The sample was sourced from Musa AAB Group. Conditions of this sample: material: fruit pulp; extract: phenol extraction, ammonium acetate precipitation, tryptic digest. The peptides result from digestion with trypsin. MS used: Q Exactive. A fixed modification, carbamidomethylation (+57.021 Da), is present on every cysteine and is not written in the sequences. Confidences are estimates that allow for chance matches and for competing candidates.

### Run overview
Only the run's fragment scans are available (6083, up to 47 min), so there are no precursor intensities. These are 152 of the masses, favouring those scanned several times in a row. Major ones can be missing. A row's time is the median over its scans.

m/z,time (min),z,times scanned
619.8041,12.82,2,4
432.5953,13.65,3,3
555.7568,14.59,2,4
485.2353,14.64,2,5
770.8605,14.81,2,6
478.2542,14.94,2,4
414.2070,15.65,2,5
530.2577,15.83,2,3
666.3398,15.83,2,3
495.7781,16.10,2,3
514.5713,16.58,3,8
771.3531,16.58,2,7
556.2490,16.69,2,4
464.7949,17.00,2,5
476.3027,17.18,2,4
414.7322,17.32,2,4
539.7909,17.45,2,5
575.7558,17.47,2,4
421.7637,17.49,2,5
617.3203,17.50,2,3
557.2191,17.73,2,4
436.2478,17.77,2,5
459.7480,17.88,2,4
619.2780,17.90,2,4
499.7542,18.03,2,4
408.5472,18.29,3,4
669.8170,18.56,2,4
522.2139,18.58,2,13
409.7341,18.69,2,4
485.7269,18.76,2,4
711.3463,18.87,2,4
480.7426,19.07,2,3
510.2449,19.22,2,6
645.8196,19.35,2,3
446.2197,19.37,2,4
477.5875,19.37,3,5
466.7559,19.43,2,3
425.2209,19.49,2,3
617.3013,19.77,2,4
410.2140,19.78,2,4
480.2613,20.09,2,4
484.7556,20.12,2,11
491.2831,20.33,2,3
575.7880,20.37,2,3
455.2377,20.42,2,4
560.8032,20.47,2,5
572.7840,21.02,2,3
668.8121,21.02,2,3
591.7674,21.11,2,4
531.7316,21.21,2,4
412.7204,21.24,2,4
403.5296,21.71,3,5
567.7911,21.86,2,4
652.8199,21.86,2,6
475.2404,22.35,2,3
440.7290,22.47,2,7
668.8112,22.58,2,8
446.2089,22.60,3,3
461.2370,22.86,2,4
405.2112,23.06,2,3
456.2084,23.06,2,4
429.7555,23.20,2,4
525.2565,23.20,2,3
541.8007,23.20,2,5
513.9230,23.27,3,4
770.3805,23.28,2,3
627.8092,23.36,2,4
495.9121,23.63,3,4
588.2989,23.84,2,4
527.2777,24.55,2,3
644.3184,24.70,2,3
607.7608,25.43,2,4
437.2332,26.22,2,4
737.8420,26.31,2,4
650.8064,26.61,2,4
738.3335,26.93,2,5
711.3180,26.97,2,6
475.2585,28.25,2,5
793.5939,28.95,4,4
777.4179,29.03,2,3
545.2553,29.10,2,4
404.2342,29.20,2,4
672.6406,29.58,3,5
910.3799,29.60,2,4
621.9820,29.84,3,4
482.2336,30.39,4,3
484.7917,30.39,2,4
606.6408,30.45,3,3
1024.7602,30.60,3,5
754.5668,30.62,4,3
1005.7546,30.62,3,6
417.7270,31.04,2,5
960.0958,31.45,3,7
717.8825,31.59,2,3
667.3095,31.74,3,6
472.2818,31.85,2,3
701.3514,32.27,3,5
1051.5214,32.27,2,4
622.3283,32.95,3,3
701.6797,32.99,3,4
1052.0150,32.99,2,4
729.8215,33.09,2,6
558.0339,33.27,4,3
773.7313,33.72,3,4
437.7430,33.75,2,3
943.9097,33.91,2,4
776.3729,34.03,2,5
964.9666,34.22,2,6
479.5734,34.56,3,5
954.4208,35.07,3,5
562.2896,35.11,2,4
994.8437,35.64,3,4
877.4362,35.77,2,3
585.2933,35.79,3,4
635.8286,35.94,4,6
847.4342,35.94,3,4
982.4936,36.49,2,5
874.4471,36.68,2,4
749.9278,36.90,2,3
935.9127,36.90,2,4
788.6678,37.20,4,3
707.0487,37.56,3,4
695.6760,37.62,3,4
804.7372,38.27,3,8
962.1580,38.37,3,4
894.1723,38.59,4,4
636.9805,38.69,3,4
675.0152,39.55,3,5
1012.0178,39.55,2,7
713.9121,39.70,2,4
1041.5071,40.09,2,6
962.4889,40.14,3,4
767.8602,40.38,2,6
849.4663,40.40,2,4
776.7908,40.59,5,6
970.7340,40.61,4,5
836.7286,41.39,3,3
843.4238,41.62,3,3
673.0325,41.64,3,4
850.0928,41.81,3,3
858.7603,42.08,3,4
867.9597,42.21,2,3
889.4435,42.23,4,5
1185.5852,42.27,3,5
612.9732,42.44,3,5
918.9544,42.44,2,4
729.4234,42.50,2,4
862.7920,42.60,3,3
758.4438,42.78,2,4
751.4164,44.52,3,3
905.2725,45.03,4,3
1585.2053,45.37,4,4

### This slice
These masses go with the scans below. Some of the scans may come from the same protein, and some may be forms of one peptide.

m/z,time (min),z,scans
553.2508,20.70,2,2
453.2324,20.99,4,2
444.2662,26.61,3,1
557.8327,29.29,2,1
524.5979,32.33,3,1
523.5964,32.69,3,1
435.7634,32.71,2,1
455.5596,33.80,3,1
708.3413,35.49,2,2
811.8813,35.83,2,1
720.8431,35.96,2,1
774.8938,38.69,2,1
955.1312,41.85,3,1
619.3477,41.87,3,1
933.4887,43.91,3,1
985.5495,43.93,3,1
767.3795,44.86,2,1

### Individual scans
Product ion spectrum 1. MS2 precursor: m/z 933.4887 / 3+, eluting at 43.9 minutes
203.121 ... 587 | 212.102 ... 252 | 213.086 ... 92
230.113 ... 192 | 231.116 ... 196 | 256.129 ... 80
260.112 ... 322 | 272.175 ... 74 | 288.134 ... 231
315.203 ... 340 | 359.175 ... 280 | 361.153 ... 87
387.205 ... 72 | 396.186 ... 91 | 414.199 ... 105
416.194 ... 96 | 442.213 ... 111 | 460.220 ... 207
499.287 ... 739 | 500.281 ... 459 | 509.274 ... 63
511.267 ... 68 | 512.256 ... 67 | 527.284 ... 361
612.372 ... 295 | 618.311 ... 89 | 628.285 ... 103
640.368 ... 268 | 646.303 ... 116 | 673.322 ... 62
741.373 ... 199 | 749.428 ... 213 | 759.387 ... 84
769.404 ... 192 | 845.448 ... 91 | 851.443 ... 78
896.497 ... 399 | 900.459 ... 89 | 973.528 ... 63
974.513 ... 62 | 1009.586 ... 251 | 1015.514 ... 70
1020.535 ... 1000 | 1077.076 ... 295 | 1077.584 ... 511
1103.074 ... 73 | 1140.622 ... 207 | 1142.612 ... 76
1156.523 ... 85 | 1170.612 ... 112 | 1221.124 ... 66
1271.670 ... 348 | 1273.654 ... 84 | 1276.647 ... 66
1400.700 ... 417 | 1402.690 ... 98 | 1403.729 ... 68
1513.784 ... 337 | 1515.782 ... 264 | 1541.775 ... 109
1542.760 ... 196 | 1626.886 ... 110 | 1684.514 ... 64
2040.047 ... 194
Possible sequences:
- VMQTWLPASSALLEMMIFHLPSPAK: 99%
Interpreted peaks: 203.121 (a2); 212.102 (internal QT-H2O); 230.113 (internal QT); 231.116 (b2); 256.129 (internal PAS); 288.134 (internal TW); 315.203 (y3); 359.175 (b3); 361.153 (internal MQT); 414.199 (internal PASSA); 416.194 (internal QTW); 442.213 (b4-H2O); 460.220 (b4); 499.287 (y5); 527.284 (internal PASSAL); 612.372 (y6); 628.285 (b5-H2O); 646.303 (b5); 741.373 (b6-H2O); 749.428 (y7); 759.387 (b6); 896.497 (y8); 900.459 (y24+++); 1009.586 (y9); 1020.535 (y19++); 1077.076 (y20++); 1077.584 (y20++ isotope); 1140.622 (y10); 1271.670 (y11); 1400.700 (y12); 1513.784 (y13); 1626.886 (y14); 2040.047 (y19)

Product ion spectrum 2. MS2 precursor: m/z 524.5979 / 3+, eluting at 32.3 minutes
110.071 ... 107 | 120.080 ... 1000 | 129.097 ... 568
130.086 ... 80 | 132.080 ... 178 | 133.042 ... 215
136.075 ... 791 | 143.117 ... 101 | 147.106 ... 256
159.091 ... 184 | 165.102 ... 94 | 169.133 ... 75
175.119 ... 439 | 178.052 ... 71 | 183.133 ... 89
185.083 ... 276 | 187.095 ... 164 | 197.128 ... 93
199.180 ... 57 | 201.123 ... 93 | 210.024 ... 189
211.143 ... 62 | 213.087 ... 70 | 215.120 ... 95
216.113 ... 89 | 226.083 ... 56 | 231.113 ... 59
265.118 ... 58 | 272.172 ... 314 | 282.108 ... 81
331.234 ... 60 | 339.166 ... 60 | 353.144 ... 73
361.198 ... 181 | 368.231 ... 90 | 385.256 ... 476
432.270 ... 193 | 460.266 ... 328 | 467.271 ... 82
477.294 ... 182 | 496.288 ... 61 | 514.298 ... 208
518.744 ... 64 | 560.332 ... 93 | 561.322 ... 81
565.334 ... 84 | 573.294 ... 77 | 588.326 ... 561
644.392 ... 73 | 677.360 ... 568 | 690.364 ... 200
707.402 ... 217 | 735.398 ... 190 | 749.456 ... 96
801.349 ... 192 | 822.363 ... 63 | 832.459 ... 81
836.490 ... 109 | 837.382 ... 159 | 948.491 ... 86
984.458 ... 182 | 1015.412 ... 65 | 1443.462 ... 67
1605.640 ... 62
Possible sequences:
- RGFVQFCYEPIR: 99%
Interpreted peaks: 120.080 (imm F); 133.042 (imm C(cam)); 136.075 (imm Y); 175.119 (y1); 211.143 (internal PI); 361.198 (b3); 368.231 (y3-NH3); 385.256 (y3); 432.270 (a4); 460.266 (b4); 496.288 (y4-H2O); 514.298 (y4); 560.332 (a5); 588.326 (b5); 677.360 (y5); 707.402 (a6); 735.398 (b6); 837.382 (y6); 984.458 (y7)

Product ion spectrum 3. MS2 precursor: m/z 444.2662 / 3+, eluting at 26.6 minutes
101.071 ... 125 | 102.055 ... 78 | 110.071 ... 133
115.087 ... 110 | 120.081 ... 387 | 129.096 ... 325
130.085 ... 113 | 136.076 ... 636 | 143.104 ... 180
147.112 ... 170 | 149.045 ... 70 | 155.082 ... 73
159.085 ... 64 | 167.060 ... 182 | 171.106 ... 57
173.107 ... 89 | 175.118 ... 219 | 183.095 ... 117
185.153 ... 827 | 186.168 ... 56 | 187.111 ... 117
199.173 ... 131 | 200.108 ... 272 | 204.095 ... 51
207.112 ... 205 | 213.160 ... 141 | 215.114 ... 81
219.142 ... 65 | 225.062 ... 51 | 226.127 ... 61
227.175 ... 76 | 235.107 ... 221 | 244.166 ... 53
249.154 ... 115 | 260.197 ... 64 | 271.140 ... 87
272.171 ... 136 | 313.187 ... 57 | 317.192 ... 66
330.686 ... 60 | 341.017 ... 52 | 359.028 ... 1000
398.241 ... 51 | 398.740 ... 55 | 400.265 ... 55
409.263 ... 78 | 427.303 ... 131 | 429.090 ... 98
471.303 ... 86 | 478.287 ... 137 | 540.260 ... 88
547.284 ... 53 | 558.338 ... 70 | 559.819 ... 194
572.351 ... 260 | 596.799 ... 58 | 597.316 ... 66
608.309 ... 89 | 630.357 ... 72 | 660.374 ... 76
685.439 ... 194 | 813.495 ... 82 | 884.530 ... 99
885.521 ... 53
Possible sequences:
- VIYAAQLTAKPR: 99%
Interpreted peaks: 101.071 (imm Q); 136.076 (imm Y); 175.118 (y1); 213.160 (b2); 271.140 (internal AAQ); 272.171 (y2); 313.187 (internal AQL); 398.241 (y7-H2O++); 398.740 (y7-NH3++); 400.265 (y3); 471.303 (y4); 478.287 (y9++); 559.819 (y10++); 572.351 (y5); 685.439 (y6); 813.495 (y7); 884.530 (y8)

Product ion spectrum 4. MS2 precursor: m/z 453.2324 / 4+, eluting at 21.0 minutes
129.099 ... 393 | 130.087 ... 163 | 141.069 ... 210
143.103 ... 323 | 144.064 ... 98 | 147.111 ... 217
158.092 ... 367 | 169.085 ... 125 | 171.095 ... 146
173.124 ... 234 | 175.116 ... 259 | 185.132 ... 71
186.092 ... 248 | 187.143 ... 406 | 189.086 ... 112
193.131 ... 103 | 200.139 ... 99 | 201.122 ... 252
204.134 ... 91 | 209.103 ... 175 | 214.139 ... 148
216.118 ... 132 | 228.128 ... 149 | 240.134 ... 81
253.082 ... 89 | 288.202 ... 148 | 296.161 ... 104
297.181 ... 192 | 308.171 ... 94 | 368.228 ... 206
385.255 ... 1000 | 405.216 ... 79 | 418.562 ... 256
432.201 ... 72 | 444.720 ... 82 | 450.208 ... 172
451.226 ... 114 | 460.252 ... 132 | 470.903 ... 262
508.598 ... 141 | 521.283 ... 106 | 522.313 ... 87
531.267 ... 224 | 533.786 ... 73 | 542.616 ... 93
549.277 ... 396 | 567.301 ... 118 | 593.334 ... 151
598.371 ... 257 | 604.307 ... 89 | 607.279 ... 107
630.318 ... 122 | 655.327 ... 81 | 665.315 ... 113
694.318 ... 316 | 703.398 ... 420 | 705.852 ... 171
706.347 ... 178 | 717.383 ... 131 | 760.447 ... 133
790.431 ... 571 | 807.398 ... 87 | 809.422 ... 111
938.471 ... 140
Possible sequences:
- NATLTNEKETDAHPIR: 99%
Interpreted peaks: 158.092 (a2); 175.116 (y1); 193.131 (y3++); 288.202 (y2); 297.181 (y5++); 368.228 (y3-NH3); 385.255 (y3); 405.216 (y7++); 470.903 (y12+++); 508.598 (y13+++); 522.313 (y4); 533.786 (y9++); 655.327 (y11++); 705.852 (y12++); 706.347 (y12++ isotope); 809.422 (y7); 938.471 (y8)
Probably mixed in: HTGPGVLSM[+15.9949]ANAGK, 3+, precursor 452.56. Ions: 147.111 (y1); 204.134 (y2); 450.208 (b5); 460.252 (y5); 549.277 (b6); 694.318 (y7); 807.398 (y8)

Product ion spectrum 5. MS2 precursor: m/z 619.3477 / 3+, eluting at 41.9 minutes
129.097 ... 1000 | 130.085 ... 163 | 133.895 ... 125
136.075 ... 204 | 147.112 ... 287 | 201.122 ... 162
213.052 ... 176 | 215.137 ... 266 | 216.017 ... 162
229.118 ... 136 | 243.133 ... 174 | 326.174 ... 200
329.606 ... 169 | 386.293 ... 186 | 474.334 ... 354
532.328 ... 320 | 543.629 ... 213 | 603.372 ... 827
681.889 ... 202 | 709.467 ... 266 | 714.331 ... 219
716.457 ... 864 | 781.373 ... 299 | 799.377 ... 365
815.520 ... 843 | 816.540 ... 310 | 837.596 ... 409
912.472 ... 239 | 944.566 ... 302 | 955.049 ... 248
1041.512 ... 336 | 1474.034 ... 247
Possible sequences:
- LKDPDTELEVLETLLK: 90%
Interpreted peaks: 130.085 (y1-NH3); 147.112 (y1); 201.122 (internal EV-CO); 215.137 (internal TL); 229.118 (internal EV); 243.133 (internal EL); 474.334 (y4); 603.372 (y5); 716.457 (y6); 781.373 (b7-H2O); 799.377 (b7); 815.520 (y7); 912.472 (b8); 944.566 (y8); 1041.512 (b9)

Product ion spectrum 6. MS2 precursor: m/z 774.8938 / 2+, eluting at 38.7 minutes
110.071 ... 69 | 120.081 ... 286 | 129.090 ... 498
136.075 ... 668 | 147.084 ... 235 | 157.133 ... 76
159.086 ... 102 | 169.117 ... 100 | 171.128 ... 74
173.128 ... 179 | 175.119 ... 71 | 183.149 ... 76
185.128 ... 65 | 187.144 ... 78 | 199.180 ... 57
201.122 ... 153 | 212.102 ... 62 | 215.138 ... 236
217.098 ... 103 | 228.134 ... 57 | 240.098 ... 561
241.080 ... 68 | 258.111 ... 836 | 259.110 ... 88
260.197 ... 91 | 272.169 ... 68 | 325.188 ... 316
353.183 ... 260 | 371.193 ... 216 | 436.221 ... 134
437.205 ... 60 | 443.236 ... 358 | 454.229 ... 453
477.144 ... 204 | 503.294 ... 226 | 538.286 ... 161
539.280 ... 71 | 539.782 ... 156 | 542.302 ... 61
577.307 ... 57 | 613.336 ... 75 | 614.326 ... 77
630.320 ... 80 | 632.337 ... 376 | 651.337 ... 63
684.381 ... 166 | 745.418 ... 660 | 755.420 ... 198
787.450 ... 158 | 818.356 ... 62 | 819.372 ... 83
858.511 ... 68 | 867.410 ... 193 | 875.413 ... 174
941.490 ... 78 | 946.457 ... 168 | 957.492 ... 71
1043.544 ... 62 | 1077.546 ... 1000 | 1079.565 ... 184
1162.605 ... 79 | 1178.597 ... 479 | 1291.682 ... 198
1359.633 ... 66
Possible sequences:
- EQITPLSEFEDKL: 99%
Interpreted peaks: 120.081 (imm F); 240.098 (b2-H2O); 241.080 (b2-NH3); 258.111 (b2); 260.197 (y2); 353.183 (b3-H2O); 371.193 (b3); 454.229 (b4-H2O); 539.280 (y9++); 651.337 (y5); 867.410 (y7); 1077.546 (y9); 1178.597 (y10); 1291.682 (y11)

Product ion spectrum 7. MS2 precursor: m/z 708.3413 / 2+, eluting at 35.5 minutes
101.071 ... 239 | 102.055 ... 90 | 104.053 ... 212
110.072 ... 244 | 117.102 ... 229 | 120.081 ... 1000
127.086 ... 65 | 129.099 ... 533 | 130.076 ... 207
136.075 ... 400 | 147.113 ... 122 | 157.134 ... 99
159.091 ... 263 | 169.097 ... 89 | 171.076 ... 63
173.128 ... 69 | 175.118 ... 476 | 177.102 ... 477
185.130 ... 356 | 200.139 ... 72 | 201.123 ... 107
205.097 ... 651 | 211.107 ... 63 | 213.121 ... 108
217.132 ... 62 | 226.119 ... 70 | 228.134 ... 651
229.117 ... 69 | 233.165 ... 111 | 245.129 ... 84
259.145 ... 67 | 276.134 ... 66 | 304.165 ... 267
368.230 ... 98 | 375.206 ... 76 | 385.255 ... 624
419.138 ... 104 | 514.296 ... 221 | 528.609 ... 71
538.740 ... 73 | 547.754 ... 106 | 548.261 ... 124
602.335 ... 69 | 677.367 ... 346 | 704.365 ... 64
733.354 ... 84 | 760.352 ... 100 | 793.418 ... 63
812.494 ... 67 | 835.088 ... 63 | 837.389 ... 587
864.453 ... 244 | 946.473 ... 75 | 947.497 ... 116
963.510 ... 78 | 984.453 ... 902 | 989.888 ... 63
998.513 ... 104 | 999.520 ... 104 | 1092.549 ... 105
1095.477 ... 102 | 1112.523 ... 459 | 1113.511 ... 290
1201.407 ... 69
Against scan 2, this peptide measures about 156.10 Da lighter. The peaks in common include scan 2's y1, y3, y4, y5, y6 and y7. Moved by the same mass: scan 2's b3 to 205.097 (b2 here), b4 to 304.165 (b3 here).
Possible sequences:
- GFVQFCYEPIR: 99%
Interpreted peaks: 101.071 (imm Q); 102.055 (imm E); 120.081 (imm F); 136.075 (imm Y); 175.118 (y1); 177.102 (a2); 200.139 (internal VQ-CO); 205.097 (b2); 228.134 (internal VQ); 276.134 (internal QF); 304.165 (b3); 368.230 (y3-NH3); 385.255 (y3); 514.296 (y4); 547.754 (y8-H2O++); 677.367 (y5); 837.389 (y6); 984.453 (y7); 1095.477 (y8-NH3); 1112.523 (y8)

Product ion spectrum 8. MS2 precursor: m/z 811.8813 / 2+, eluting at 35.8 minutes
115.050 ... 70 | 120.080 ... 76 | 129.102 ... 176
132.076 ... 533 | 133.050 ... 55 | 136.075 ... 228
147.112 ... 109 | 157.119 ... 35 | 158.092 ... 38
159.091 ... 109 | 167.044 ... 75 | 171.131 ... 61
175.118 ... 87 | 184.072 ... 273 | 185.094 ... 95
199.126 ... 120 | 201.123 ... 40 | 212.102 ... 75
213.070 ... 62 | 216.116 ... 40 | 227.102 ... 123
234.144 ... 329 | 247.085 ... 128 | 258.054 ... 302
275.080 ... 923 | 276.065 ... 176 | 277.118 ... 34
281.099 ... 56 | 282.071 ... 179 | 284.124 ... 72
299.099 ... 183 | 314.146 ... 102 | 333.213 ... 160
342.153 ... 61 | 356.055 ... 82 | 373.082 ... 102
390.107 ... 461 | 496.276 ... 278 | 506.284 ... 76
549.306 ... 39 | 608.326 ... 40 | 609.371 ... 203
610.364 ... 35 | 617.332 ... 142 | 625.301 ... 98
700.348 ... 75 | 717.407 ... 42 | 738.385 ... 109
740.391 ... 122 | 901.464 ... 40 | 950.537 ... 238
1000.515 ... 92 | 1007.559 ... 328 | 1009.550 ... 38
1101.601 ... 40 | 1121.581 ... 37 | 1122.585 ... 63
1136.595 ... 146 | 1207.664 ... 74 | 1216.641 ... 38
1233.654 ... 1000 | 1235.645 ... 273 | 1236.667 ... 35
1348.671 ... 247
Possible sequences:
- NCDPEGPLMLYVSK: 99%
Interpreted peaks: 129.102 (y1-H2O); 136.075 (imm Y); 147.112 (y1); 227.102 (internal PE); 234.144 (y2); 247.085 (a2); 258.054 (b2-NH3); 275.080 (b2); 276.065 (internal CD); 284.124 (internal PEG); 333.213 (y3); 373.082 (b3-NH3); 390.107 (b3); 496.276 (y4); 608.326 (y11-H2O++); 617.332 (y11++); 625.301 (internal PEGPLM); 950.537 (y8); 1007.559 (y9); 1136.595 (y10); 1233.654 (y11); 1348.671 (y12)

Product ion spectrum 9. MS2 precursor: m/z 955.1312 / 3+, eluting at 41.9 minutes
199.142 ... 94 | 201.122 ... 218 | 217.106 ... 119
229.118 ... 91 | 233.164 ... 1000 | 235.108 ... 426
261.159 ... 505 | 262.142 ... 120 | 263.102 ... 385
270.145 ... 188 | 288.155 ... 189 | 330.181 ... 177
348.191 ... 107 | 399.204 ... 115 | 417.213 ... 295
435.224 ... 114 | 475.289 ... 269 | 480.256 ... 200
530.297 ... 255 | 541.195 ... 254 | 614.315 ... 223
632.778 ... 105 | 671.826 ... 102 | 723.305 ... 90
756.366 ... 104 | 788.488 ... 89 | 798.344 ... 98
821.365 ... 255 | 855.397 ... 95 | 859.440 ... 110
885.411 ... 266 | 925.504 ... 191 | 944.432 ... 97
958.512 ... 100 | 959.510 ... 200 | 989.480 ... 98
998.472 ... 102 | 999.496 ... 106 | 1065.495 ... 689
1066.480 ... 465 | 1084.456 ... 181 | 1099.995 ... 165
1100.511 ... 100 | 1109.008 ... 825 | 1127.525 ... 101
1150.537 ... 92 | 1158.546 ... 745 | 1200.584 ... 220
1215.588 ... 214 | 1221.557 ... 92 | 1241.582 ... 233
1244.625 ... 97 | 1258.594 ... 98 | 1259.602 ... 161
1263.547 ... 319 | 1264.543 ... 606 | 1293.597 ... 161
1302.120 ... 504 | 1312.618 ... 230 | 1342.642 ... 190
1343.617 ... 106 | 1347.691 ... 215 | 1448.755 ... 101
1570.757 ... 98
Possible sequences:
- FISSIVSPFNSDEKANEIEEFFASR: 99%
Interpreted peaks: 201.122 (internal IS); 233.164 (a2); 261.159 (b2); 270.145 (internal ISS-H2O); 288.155 (internal ISS); 330.181 (b3-H2O); 348.191 (b3); 417.213 (b4-H2O); 435.224 (b4); 480.256 (y4); 530.297 (b5-H2O); 756.366 (y6); 885.411 (y7); 1065.495 (y18++); 1099.995 (y19-H2O++); 1109.008 (y19++); 1127.525 (y9); 1158.546 (y20++); 1241.582 (y10); 1258.594 (y22++); 1293.597 (y23-NH3++); 1302.120 (y23++); 1312.618 (y11)

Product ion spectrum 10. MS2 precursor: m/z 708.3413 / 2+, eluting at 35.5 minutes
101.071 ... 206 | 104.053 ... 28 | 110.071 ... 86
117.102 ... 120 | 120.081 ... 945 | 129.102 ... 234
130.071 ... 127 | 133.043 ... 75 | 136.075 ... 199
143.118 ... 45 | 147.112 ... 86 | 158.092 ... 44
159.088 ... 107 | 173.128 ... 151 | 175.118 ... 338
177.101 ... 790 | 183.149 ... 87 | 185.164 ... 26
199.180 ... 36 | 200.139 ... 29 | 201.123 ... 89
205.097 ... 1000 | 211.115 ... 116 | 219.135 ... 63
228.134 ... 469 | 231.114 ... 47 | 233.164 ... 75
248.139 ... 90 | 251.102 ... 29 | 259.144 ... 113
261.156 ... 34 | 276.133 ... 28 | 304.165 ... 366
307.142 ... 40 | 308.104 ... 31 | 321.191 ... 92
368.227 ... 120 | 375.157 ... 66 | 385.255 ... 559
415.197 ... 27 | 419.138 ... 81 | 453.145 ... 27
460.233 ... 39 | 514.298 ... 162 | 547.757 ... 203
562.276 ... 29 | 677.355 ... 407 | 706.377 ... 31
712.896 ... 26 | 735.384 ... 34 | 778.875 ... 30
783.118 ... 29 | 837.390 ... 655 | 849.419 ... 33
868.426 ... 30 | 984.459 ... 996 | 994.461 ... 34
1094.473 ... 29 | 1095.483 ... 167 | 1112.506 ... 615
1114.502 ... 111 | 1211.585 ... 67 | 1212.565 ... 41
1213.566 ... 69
The same precursor as scan 7 and at about the same time. The peaks in common include that scan's b2, b3, y1, y3, y4, y5, y6 and y7.
Possible sequences:
- GFVQFCYEPIR: 99%
Interpreted peaks: 101.071 (imm Q); 120.081 (imm F); 133.043 (imm C(cam)); 136.075 (imm Y); 158.092 (y1-NH3); 175.118 (y1); 177.101 (a2); 200.139 (internal VQ-CO); 205.097 (b2); 228.134 (internal VQ); 248.139 (internal QF-CO); 276.133 (internal QF); 304.165 (b3); 308.104 (internal FC); 368.227 (y3-NH3); 385.255 (y3); 415.197 (b4-NH3); 453.145 (internal CYE); 514.298 (y4); 547.757 (y8-H2O++); 677.355 (y5); 837.390 (y6); 984.459 (y7); 1095.483 (y8-NH3); 1211.585 (y9)

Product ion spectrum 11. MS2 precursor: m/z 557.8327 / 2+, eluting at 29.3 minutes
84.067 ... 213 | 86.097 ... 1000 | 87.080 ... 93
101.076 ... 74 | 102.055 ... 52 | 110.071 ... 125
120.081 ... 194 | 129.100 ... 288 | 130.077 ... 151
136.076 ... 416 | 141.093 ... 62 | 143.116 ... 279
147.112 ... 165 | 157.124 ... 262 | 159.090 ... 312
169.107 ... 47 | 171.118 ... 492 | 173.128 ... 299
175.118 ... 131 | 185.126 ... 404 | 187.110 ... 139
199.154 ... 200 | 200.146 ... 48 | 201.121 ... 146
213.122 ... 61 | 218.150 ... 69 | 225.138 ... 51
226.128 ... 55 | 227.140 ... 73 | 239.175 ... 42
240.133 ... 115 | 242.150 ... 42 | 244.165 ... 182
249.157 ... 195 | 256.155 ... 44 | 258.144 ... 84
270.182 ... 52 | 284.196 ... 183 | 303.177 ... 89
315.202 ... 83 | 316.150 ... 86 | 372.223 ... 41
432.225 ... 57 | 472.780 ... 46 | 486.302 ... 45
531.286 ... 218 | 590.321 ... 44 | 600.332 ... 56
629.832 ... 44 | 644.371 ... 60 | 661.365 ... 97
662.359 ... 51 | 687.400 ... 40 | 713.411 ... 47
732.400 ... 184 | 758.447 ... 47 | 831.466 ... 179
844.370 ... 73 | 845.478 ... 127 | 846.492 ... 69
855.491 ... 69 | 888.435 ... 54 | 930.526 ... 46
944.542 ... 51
Possible sequences:
- ALVVAAQLSSR: 99%
Interpreted peaks: 86.097 (imm L/I); 175.118 (y1); 185.126 (b2); 242.150 (internal VAA); 270.182 (internal VVA); 284.196 (b3); 590.321 (y5); 661.365 (y6); 732.400 (y7); 831.466 (y8); 930.526 (y9)

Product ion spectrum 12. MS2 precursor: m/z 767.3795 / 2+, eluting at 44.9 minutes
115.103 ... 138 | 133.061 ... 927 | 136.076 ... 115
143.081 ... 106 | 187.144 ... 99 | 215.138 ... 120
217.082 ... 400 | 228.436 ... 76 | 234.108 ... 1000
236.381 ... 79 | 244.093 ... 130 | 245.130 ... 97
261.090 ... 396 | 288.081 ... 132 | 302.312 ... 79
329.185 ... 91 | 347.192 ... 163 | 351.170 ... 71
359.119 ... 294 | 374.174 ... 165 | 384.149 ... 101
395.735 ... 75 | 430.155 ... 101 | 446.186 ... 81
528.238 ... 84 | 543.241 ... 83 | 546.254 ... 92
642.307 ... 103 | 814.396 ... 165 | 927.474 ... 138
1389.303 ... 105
Possible sequences:
- AADGDIVTAIMELTN: 99%
Interpreted peaks: 133.061 (y1); 143.081 (b2); 187.144 (internal LT-CO); 215.138 (internal LT); 217.082 (y2-NH3); 234.108 (y2); 244.093 (internal ADG); 245.130 (internal IM); 261.090 (internal ME); 288.081 (internal DGD); 329.185 (y3-H2O); 347.192 (y3); 359.119 (internal ADGD); 374.174 (internal IME); 430.155 (b5); 543.241 (b6); 642.307 (b7); 814.396 (b9); 927.474 (b10)

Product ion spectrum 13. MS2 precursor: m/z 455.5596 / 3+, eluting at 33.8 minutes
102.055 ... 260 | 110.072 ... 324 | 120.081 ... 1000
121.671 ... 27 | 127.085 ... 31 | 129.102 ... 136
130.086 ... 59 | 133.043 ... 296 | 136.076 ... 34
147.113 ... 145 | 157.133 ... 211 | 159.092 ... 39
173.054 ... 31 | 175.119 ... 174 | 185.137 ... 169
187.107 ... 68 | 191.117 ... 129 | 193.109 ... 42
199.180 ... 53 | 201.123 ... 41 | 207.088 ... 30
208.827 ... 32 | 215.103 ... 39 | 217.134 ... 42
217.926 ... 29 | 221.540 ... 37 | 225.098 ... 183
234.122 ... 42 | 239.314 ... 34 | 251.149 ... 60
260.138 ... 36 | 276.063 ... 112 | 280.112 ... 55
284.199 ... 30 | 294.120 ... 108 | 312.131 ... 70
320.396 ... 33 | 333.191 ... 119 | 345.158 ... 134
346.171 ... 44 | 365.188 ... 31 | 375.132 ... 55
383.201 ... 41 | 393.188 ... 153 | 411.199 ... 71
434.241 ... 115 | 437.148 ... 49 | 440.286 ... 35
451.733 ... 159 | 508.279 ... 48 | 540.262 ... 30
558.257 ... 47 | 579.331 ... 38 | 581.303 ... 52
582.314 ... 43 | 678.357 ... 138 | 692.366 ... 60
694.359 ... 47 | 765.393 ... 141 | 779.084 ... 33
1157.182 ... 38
Possible sequences:
- SHSVFEPFTWK: 99%
Interpreted peaks: 102.055 (imm E); 110.072 (imm H); 120.081 (imm F); 129.102 (y1-H2O); 130.086 (y1-NH3); 147.113 (y1); 159.092 (imm W); 187.107 (internal SV); 207.088 (b2-H2O); 225.098 (b2); 294.120 (b3-H2O); 312.131 (b3); 333.191 (y2); 383.201 (a4); 393.188 (b4-H2O); 411.199 (b4); 434.241 (y3); 540.262 (b5-H2O); 581.303 (y4); 678.357 (y5)

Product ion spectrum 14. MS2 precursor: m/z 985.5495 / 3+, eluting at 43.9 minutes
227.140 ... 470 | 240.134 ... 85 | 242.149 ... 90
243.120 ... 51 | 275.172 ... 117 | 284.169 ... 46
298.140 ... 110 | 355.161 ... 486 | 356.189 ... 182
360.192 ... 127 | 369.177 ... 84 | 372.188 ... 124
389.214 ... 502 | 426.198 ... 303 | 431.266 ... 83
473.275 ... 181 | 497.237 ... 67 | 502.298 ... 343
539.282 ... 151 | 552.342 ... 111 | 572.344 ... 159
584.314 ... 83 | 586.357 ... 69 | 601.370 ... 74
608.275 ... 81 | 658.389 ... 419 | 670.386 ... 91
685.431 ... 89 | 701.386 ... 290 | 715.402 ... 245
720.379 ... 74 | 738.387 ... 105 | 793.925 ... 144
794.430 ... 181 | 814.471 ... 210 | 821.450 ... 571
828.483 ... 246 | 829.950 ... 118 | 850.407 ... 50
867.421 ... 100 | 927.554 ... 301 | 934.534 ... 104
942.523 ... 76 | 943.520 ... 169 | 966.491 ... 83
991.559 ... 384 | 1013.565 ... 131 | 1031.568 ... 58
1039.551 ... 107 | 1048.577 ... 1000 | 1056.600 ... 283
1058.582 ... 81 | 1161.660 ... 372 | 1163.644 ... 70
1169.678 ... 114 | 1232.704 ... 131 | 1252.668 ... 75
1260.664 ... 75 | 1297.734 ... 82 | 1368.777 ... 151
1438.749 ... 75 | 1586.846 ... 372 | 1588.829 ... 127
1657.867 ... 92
Possible sequences:
- LLEPVYLVEIQAPEQALGGIYGVLNQK: 99%
Interpreted peaks: 242.149 (internal IQ); 275.172 (y2); 298.140 (internal APE); 355.161 (internal PEQ); 360.192 (internal PVY); 372.188 (y3-NH3); 389.214 (y3); 426.198 (internal QAPE); 473.275 (internal PVYL); 502.298 (y4); 539.282 (internal PEQAL); 552.342 (b5); 572.344 (internal PVYLV); 601.370 (y5); 658.389 (y6); 701.386 (internal PVYLVE); 715.402 (b6); 793.925 (y15++); 794.430 (y15++ isotope); 821.450 (y7); 828.483 (b7); 927.554 (b8); 934.534 (y8); 991.559 (y9); 1048.577 (y10); 1056.600 (b9); 1161.660 (y11); 1169.678 (b10); 1232.704 (y12); 1297.734 (b11); 1368.777 (b12); 1586.846 (y15)

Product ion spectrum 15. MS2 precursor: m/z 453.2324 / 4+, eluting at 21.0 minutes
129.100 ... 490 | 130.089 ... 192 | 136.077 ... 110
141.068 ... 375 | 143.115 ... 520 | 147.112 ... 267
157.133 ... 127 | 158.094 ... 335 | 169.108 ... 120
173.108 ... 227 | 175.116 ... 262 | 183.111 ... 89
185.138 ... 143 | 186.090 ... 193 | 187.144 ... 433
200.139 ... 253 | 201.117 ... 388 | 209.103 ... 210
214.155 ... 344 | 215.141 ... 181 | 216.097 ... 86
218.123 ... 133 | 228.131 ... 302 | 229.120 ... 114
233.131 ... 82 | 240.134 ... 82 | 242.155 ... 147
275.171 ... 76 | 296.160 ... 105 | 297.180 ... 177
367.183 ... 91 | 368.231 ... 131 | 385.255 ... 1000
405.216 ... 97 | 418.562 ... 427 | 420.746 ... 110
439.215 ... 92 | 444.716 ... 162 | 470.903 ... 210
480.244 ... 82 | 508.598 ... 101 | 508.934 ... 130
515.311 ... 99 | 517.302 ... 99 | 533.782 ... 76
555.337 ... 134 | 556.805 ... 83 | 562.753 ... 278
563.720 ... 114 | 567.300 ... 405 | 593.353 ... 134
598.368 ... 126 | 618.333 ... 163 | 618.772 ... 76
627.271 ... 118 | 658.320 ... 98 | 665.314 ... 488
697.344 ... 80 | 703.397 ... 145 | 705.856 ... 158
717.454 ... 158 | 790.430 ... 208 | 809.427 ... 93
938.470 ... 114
Same precursor as scan 4 and at about the same time. Recurring here: that scan's y5++, y7, y7++, y8, y9++, y12++, y12+++ and y13+++.
Possible sequences:
- NATLTNEKETDAHPIR: 99%
Interpreted peaks: 158.094 (a2); 175.116 (y1); 186.090 (b2); 297.180 (y5++); 368.231 (y3-NH3); 385.255 (y3); 405.216 (y7++); 470.903 (y12+++); 508.598 (y13+++); 508.934 (y13+++ isotope); 533.782 (y9++); 593.353 (y5); 697.344 (y12-NH3++); 705.856 (y12++); 809.427 (y7); 938.470 (y8)

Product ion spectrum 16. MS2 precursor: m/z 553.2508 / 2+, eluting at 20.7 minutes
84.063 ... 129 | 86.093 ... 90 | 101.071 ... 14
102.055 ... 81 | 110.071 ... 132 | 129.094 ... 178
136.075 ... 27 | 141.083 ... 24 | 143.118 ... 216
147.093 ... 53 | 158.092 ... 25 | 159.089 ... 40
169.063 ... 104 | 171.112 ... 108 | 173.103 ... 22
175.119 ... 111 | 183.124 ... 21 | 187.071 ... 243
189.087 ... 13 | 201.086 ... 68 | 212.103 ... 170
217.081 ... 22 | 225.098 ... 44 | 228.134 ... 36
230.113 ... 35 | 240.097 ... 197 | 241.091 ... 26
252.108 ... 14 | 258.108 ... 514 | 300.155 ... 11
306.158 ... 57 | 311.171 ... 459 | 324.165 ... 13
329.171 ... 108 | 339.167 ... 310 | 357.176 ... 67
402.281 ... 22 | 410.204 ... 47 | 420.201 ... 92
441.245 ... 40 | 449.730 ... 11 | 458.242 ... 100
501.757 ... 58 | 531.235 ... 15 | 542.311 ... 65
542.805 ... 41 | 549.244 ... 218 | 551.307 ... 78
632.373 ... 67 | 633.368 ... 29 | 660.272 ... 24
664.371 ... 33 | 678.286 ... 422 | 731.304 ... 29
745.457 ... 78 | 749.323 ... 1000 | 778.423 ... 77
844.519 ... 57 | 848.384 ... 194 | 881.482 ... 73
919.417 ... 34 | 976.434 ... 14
Possible sequences:
- EGAVAEENMR: 99%
Interpreted peaks: 102.055 (a1); 143.118 (internal AV-CO); 158.092 (y1-NH3); 169.063 (b2-H2O); 171.112 (internal AV); 175.119 (y1); 187.071 (b2); 201.086 (internal AE); 228.134 (internal GAV); 230.113 (a3); 240.097 (b3-H2O); 258.108 (b3); 300.155 (internal VAE); 306.158 (y2); 339.167 (b4-H2O); 357.176 (b4); 410.204 (b5-H2O); 420.201 (y3); 531.235 (y4-H2O); 549.244 (y4); 660.272 (y5-H2O); 678.286 (y5); 749.323 (y6); 848.384 (y7)

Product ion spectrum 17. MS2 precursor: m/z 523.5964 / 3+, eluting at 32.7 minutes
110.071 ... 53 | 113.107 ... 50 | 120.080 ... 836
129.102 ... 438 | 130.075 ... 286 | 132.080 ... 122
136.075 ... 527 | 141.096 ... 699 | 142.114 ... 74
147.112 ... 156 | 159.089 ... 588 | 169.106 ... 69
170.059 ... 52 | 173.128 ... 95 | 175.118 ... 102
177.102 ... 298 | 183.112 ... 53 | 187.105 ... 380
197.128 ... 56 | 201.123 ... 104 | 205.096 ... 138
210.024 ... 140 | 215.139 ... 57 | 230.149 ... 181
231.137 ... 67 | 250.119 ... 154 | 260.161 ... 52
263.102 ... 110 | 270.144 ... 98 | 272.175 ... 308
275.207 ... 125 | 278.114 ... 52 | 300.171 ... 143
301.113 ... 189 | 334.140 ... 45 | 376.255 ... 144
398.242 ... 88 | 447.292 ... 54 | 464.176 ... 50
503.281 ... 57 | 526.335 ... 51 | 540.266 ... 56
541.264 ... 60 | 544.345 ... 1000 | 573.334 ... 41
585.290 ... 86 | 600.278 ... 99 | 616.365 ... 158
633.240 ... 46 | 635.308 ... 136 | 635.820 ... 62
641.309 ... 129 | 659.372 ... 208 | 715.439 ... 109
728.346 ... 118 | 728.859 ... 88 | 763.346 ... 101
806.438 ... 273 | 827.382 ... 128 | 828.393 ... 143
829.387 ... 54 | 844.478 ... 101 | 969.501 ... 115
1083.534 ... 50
Possible sequences:
- LWGENYFDPATKK: 99%
Interpreted peaks: 120.080 (imm F); 129.102 (y1-H2O); 136.075 (imm Y); 147.112 (y1); 230.149 (internal TK); 250.119 (internal NY-CO); 263.102 (internal FD); 270.144 (internal PAT); 272.175 (a2); 275.207 (y2); 278.114 (internal NY); 300.171 (b2); 301.113 (internal GEN); 376.255 (y3); 398.242 (internal PATK); 447.292 (y4); 464.176 (internal GENY); 526.335 (y5-H2O); 544.345 (y5); 600.278 (b5); 635.308 (y11++); 659.372 (y6); 728.346 (y12++); 763.346 (b6); 806.438 (y7); 969.501 (y8); 1083.534 (y9)

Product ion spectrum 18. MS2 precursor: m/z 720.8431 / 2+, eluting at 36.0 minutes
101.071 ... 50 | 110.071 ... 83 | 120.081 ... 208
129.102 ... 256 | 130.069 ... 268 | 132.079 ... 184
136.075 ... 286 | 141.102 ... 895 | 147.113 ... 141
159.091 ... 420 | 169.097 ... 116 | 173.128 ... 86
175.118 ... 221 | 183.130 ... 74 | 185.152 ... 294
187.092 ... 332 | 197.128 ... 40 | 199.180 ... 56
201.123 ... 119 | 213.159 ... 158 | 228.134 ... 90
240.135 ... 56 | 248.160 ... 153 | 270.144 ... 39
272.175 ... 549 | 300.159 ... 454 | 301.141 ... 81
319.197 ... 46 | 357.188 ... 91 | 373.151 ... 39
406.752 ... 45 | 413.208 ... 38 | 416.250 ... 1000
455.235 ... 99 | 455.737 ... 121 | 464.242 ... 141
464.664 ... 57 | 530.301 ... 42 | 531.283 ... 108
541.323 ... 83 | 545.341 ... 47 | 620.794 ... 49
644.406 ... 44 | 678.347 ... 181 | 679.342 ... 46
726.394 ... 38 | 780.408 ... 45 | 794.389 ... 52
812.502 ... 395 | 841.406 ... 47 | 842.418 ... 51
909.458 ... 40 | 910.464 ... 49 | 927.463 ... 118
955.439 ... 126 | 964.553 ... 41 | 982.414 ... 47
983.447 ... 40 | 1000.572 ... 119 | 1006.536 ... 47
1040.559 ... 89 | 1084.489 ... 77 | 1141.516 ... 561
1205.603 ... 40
Relative to scan 17, the neutral mass is about 128.10 Da lighter. Recurring here: scan 17's y1. Moved by the same mass: scan 17's y3 to 248.160 (y2 here), y4 to 319.197 (y3 here), y5 to 416.250 (y4 here), y6 to 531.283 (y5 here), y7 to 678.347 (y6 here).
Possible sequences:
- LWGENYFDPATK: 99%
Interpreted peaks: 120.081 (imm F); 129.102 (y1-H2O); 136.075 (imm Y); 147.113 (y1); 159.091 (imm W); 248.160 (y2); 270.144 (internal PAT); 272.175 (a2); 319.197 (y3); 357.188 (b3); 373.151 (internal WGE); 416.250 (y4); 531.283 (y5); 678.347 (y6); 841.406 (y7); 955.439 (y8); 1084.489 (y9); 1141.516 (y10)

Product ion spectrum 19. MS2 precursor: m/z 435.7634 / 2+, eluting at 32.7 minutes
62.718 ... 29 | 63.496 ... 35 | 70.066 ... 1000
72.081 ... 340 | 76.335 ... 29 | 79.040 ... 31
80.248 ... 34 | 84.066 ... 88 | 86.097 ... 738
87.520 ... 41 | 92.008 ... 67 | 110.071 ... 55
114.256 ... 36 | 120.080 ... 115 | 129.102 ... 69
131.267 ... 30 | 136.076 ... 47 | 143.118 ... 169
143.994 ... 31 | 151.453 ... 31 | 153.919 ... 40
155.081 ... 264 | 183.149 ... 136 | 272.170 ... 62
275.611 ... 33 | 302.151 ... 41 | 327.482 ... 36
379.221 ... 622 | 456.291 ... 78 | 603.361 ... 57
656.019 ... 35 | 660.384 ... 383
Possible sequences:
- LPGFAIPR: 99%
Interpreted peaks: 70.066 (imm P); 86.097 (imm L/I); 120.080 (imm F); 155.081 (internal PG); 183.149 (a2); 272.170 (y2); 302.151 (internal PGF); 379.221 (y7++); 456.291 (y4); 603.361 (y5); 660.384 (y6)

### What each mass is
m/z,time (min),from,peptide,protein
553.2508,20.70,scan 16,EGAVAEENMR,(wild Malaysian banana) hypothetical protein (A0A804KYP5)
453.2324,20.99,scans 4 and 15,NATLTNEKETDAHPIR,(wild Malaysian banana) hypothetical protein (A0A804KYP5)
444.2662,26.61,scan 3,VIYAAQLTAKPR,a variant or close relative of (wild Malaysian banana) hypothetical protein (A0A804KYP5)
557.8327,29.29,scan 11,ALVVAAQLSSR,Chaperone protein ClpB1 (A0A804ICU6)
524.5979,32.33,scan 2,RGFVQFCYEPIR,(wild Malaysian banana) hypothetical protein (A0A804KYP5)
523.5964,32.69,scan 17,LWGENYFDPATKK,(wild Malaysian banana) hypothetical protein (A0A804KYP5)
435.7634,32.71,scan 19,LPGFAIPR,Aminopeptidase (A0A8D7FGH1)
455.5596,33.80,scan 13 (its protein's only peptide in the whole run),SHSVFEPFTWK,(wild Malaysian banana) hypothetical protein (A0A804KI16) (rests on one peptide)
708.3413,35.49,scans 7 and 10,GFVQFCYEPIR,(wild Malaysian banana) hypothetical protein (A0A804KYP5)
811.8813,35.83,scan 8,NCDPEGPLMLYVSK,(wild Malaysian banana) hypothetical protein (A0A804KYP5)
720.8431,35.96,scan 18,LWGENYFDPATK,(wild Malaysian banana) hypothetical protein (A0A804KYP5)
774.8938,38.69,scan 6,EQITPLSEFEDKL,a variant or close relative of (wild Malaysian banana) hypothetical protein (A0A804KYP5)
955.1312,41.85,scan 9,FISSIVSPFNSDEKANEIEEFFASR,Aminopeptidase (A0A8D7FGH1)
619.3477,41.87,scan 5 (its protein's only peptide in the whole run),LKDPDTELEVLETLLK,Pulmonary surfactant-associated protein B (A0A804I501) (rests on one peptide)
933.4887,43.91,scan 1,VMQTWLPASSALLEMMIFHLPSPAK,(wild Malaysian banana) hypothetical protein (A0A804KYP5)
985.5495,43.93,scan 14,LLEPVYLVEIQAPEQALGGIYGVLNQK,(wild Malaysian banana) hypothetical protein (A0A804KYP5)
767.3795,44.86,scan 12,AADGDIVTAIMELTN,(wild Malaysian banana) hypothetical protein (A0A804J5G5)

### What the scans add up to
- Scans 1, 2, 3, 4, 6, 7, 8, 10, 14, 15, 16, 17 and 18: 11 peptides of (wild Malaysian banana) hypothetical protein (GSMUA_324250.1, A0A804KYP5, Musa acuminata) or of its close relatives.
- Scans 9 and 19: 2 peptides of Aminopeptidase (GSMUA_330570.1, A0A8D7FGH1, Musa acuminata). These scans cover residues 16-23 and 818-842 of its 890 residues.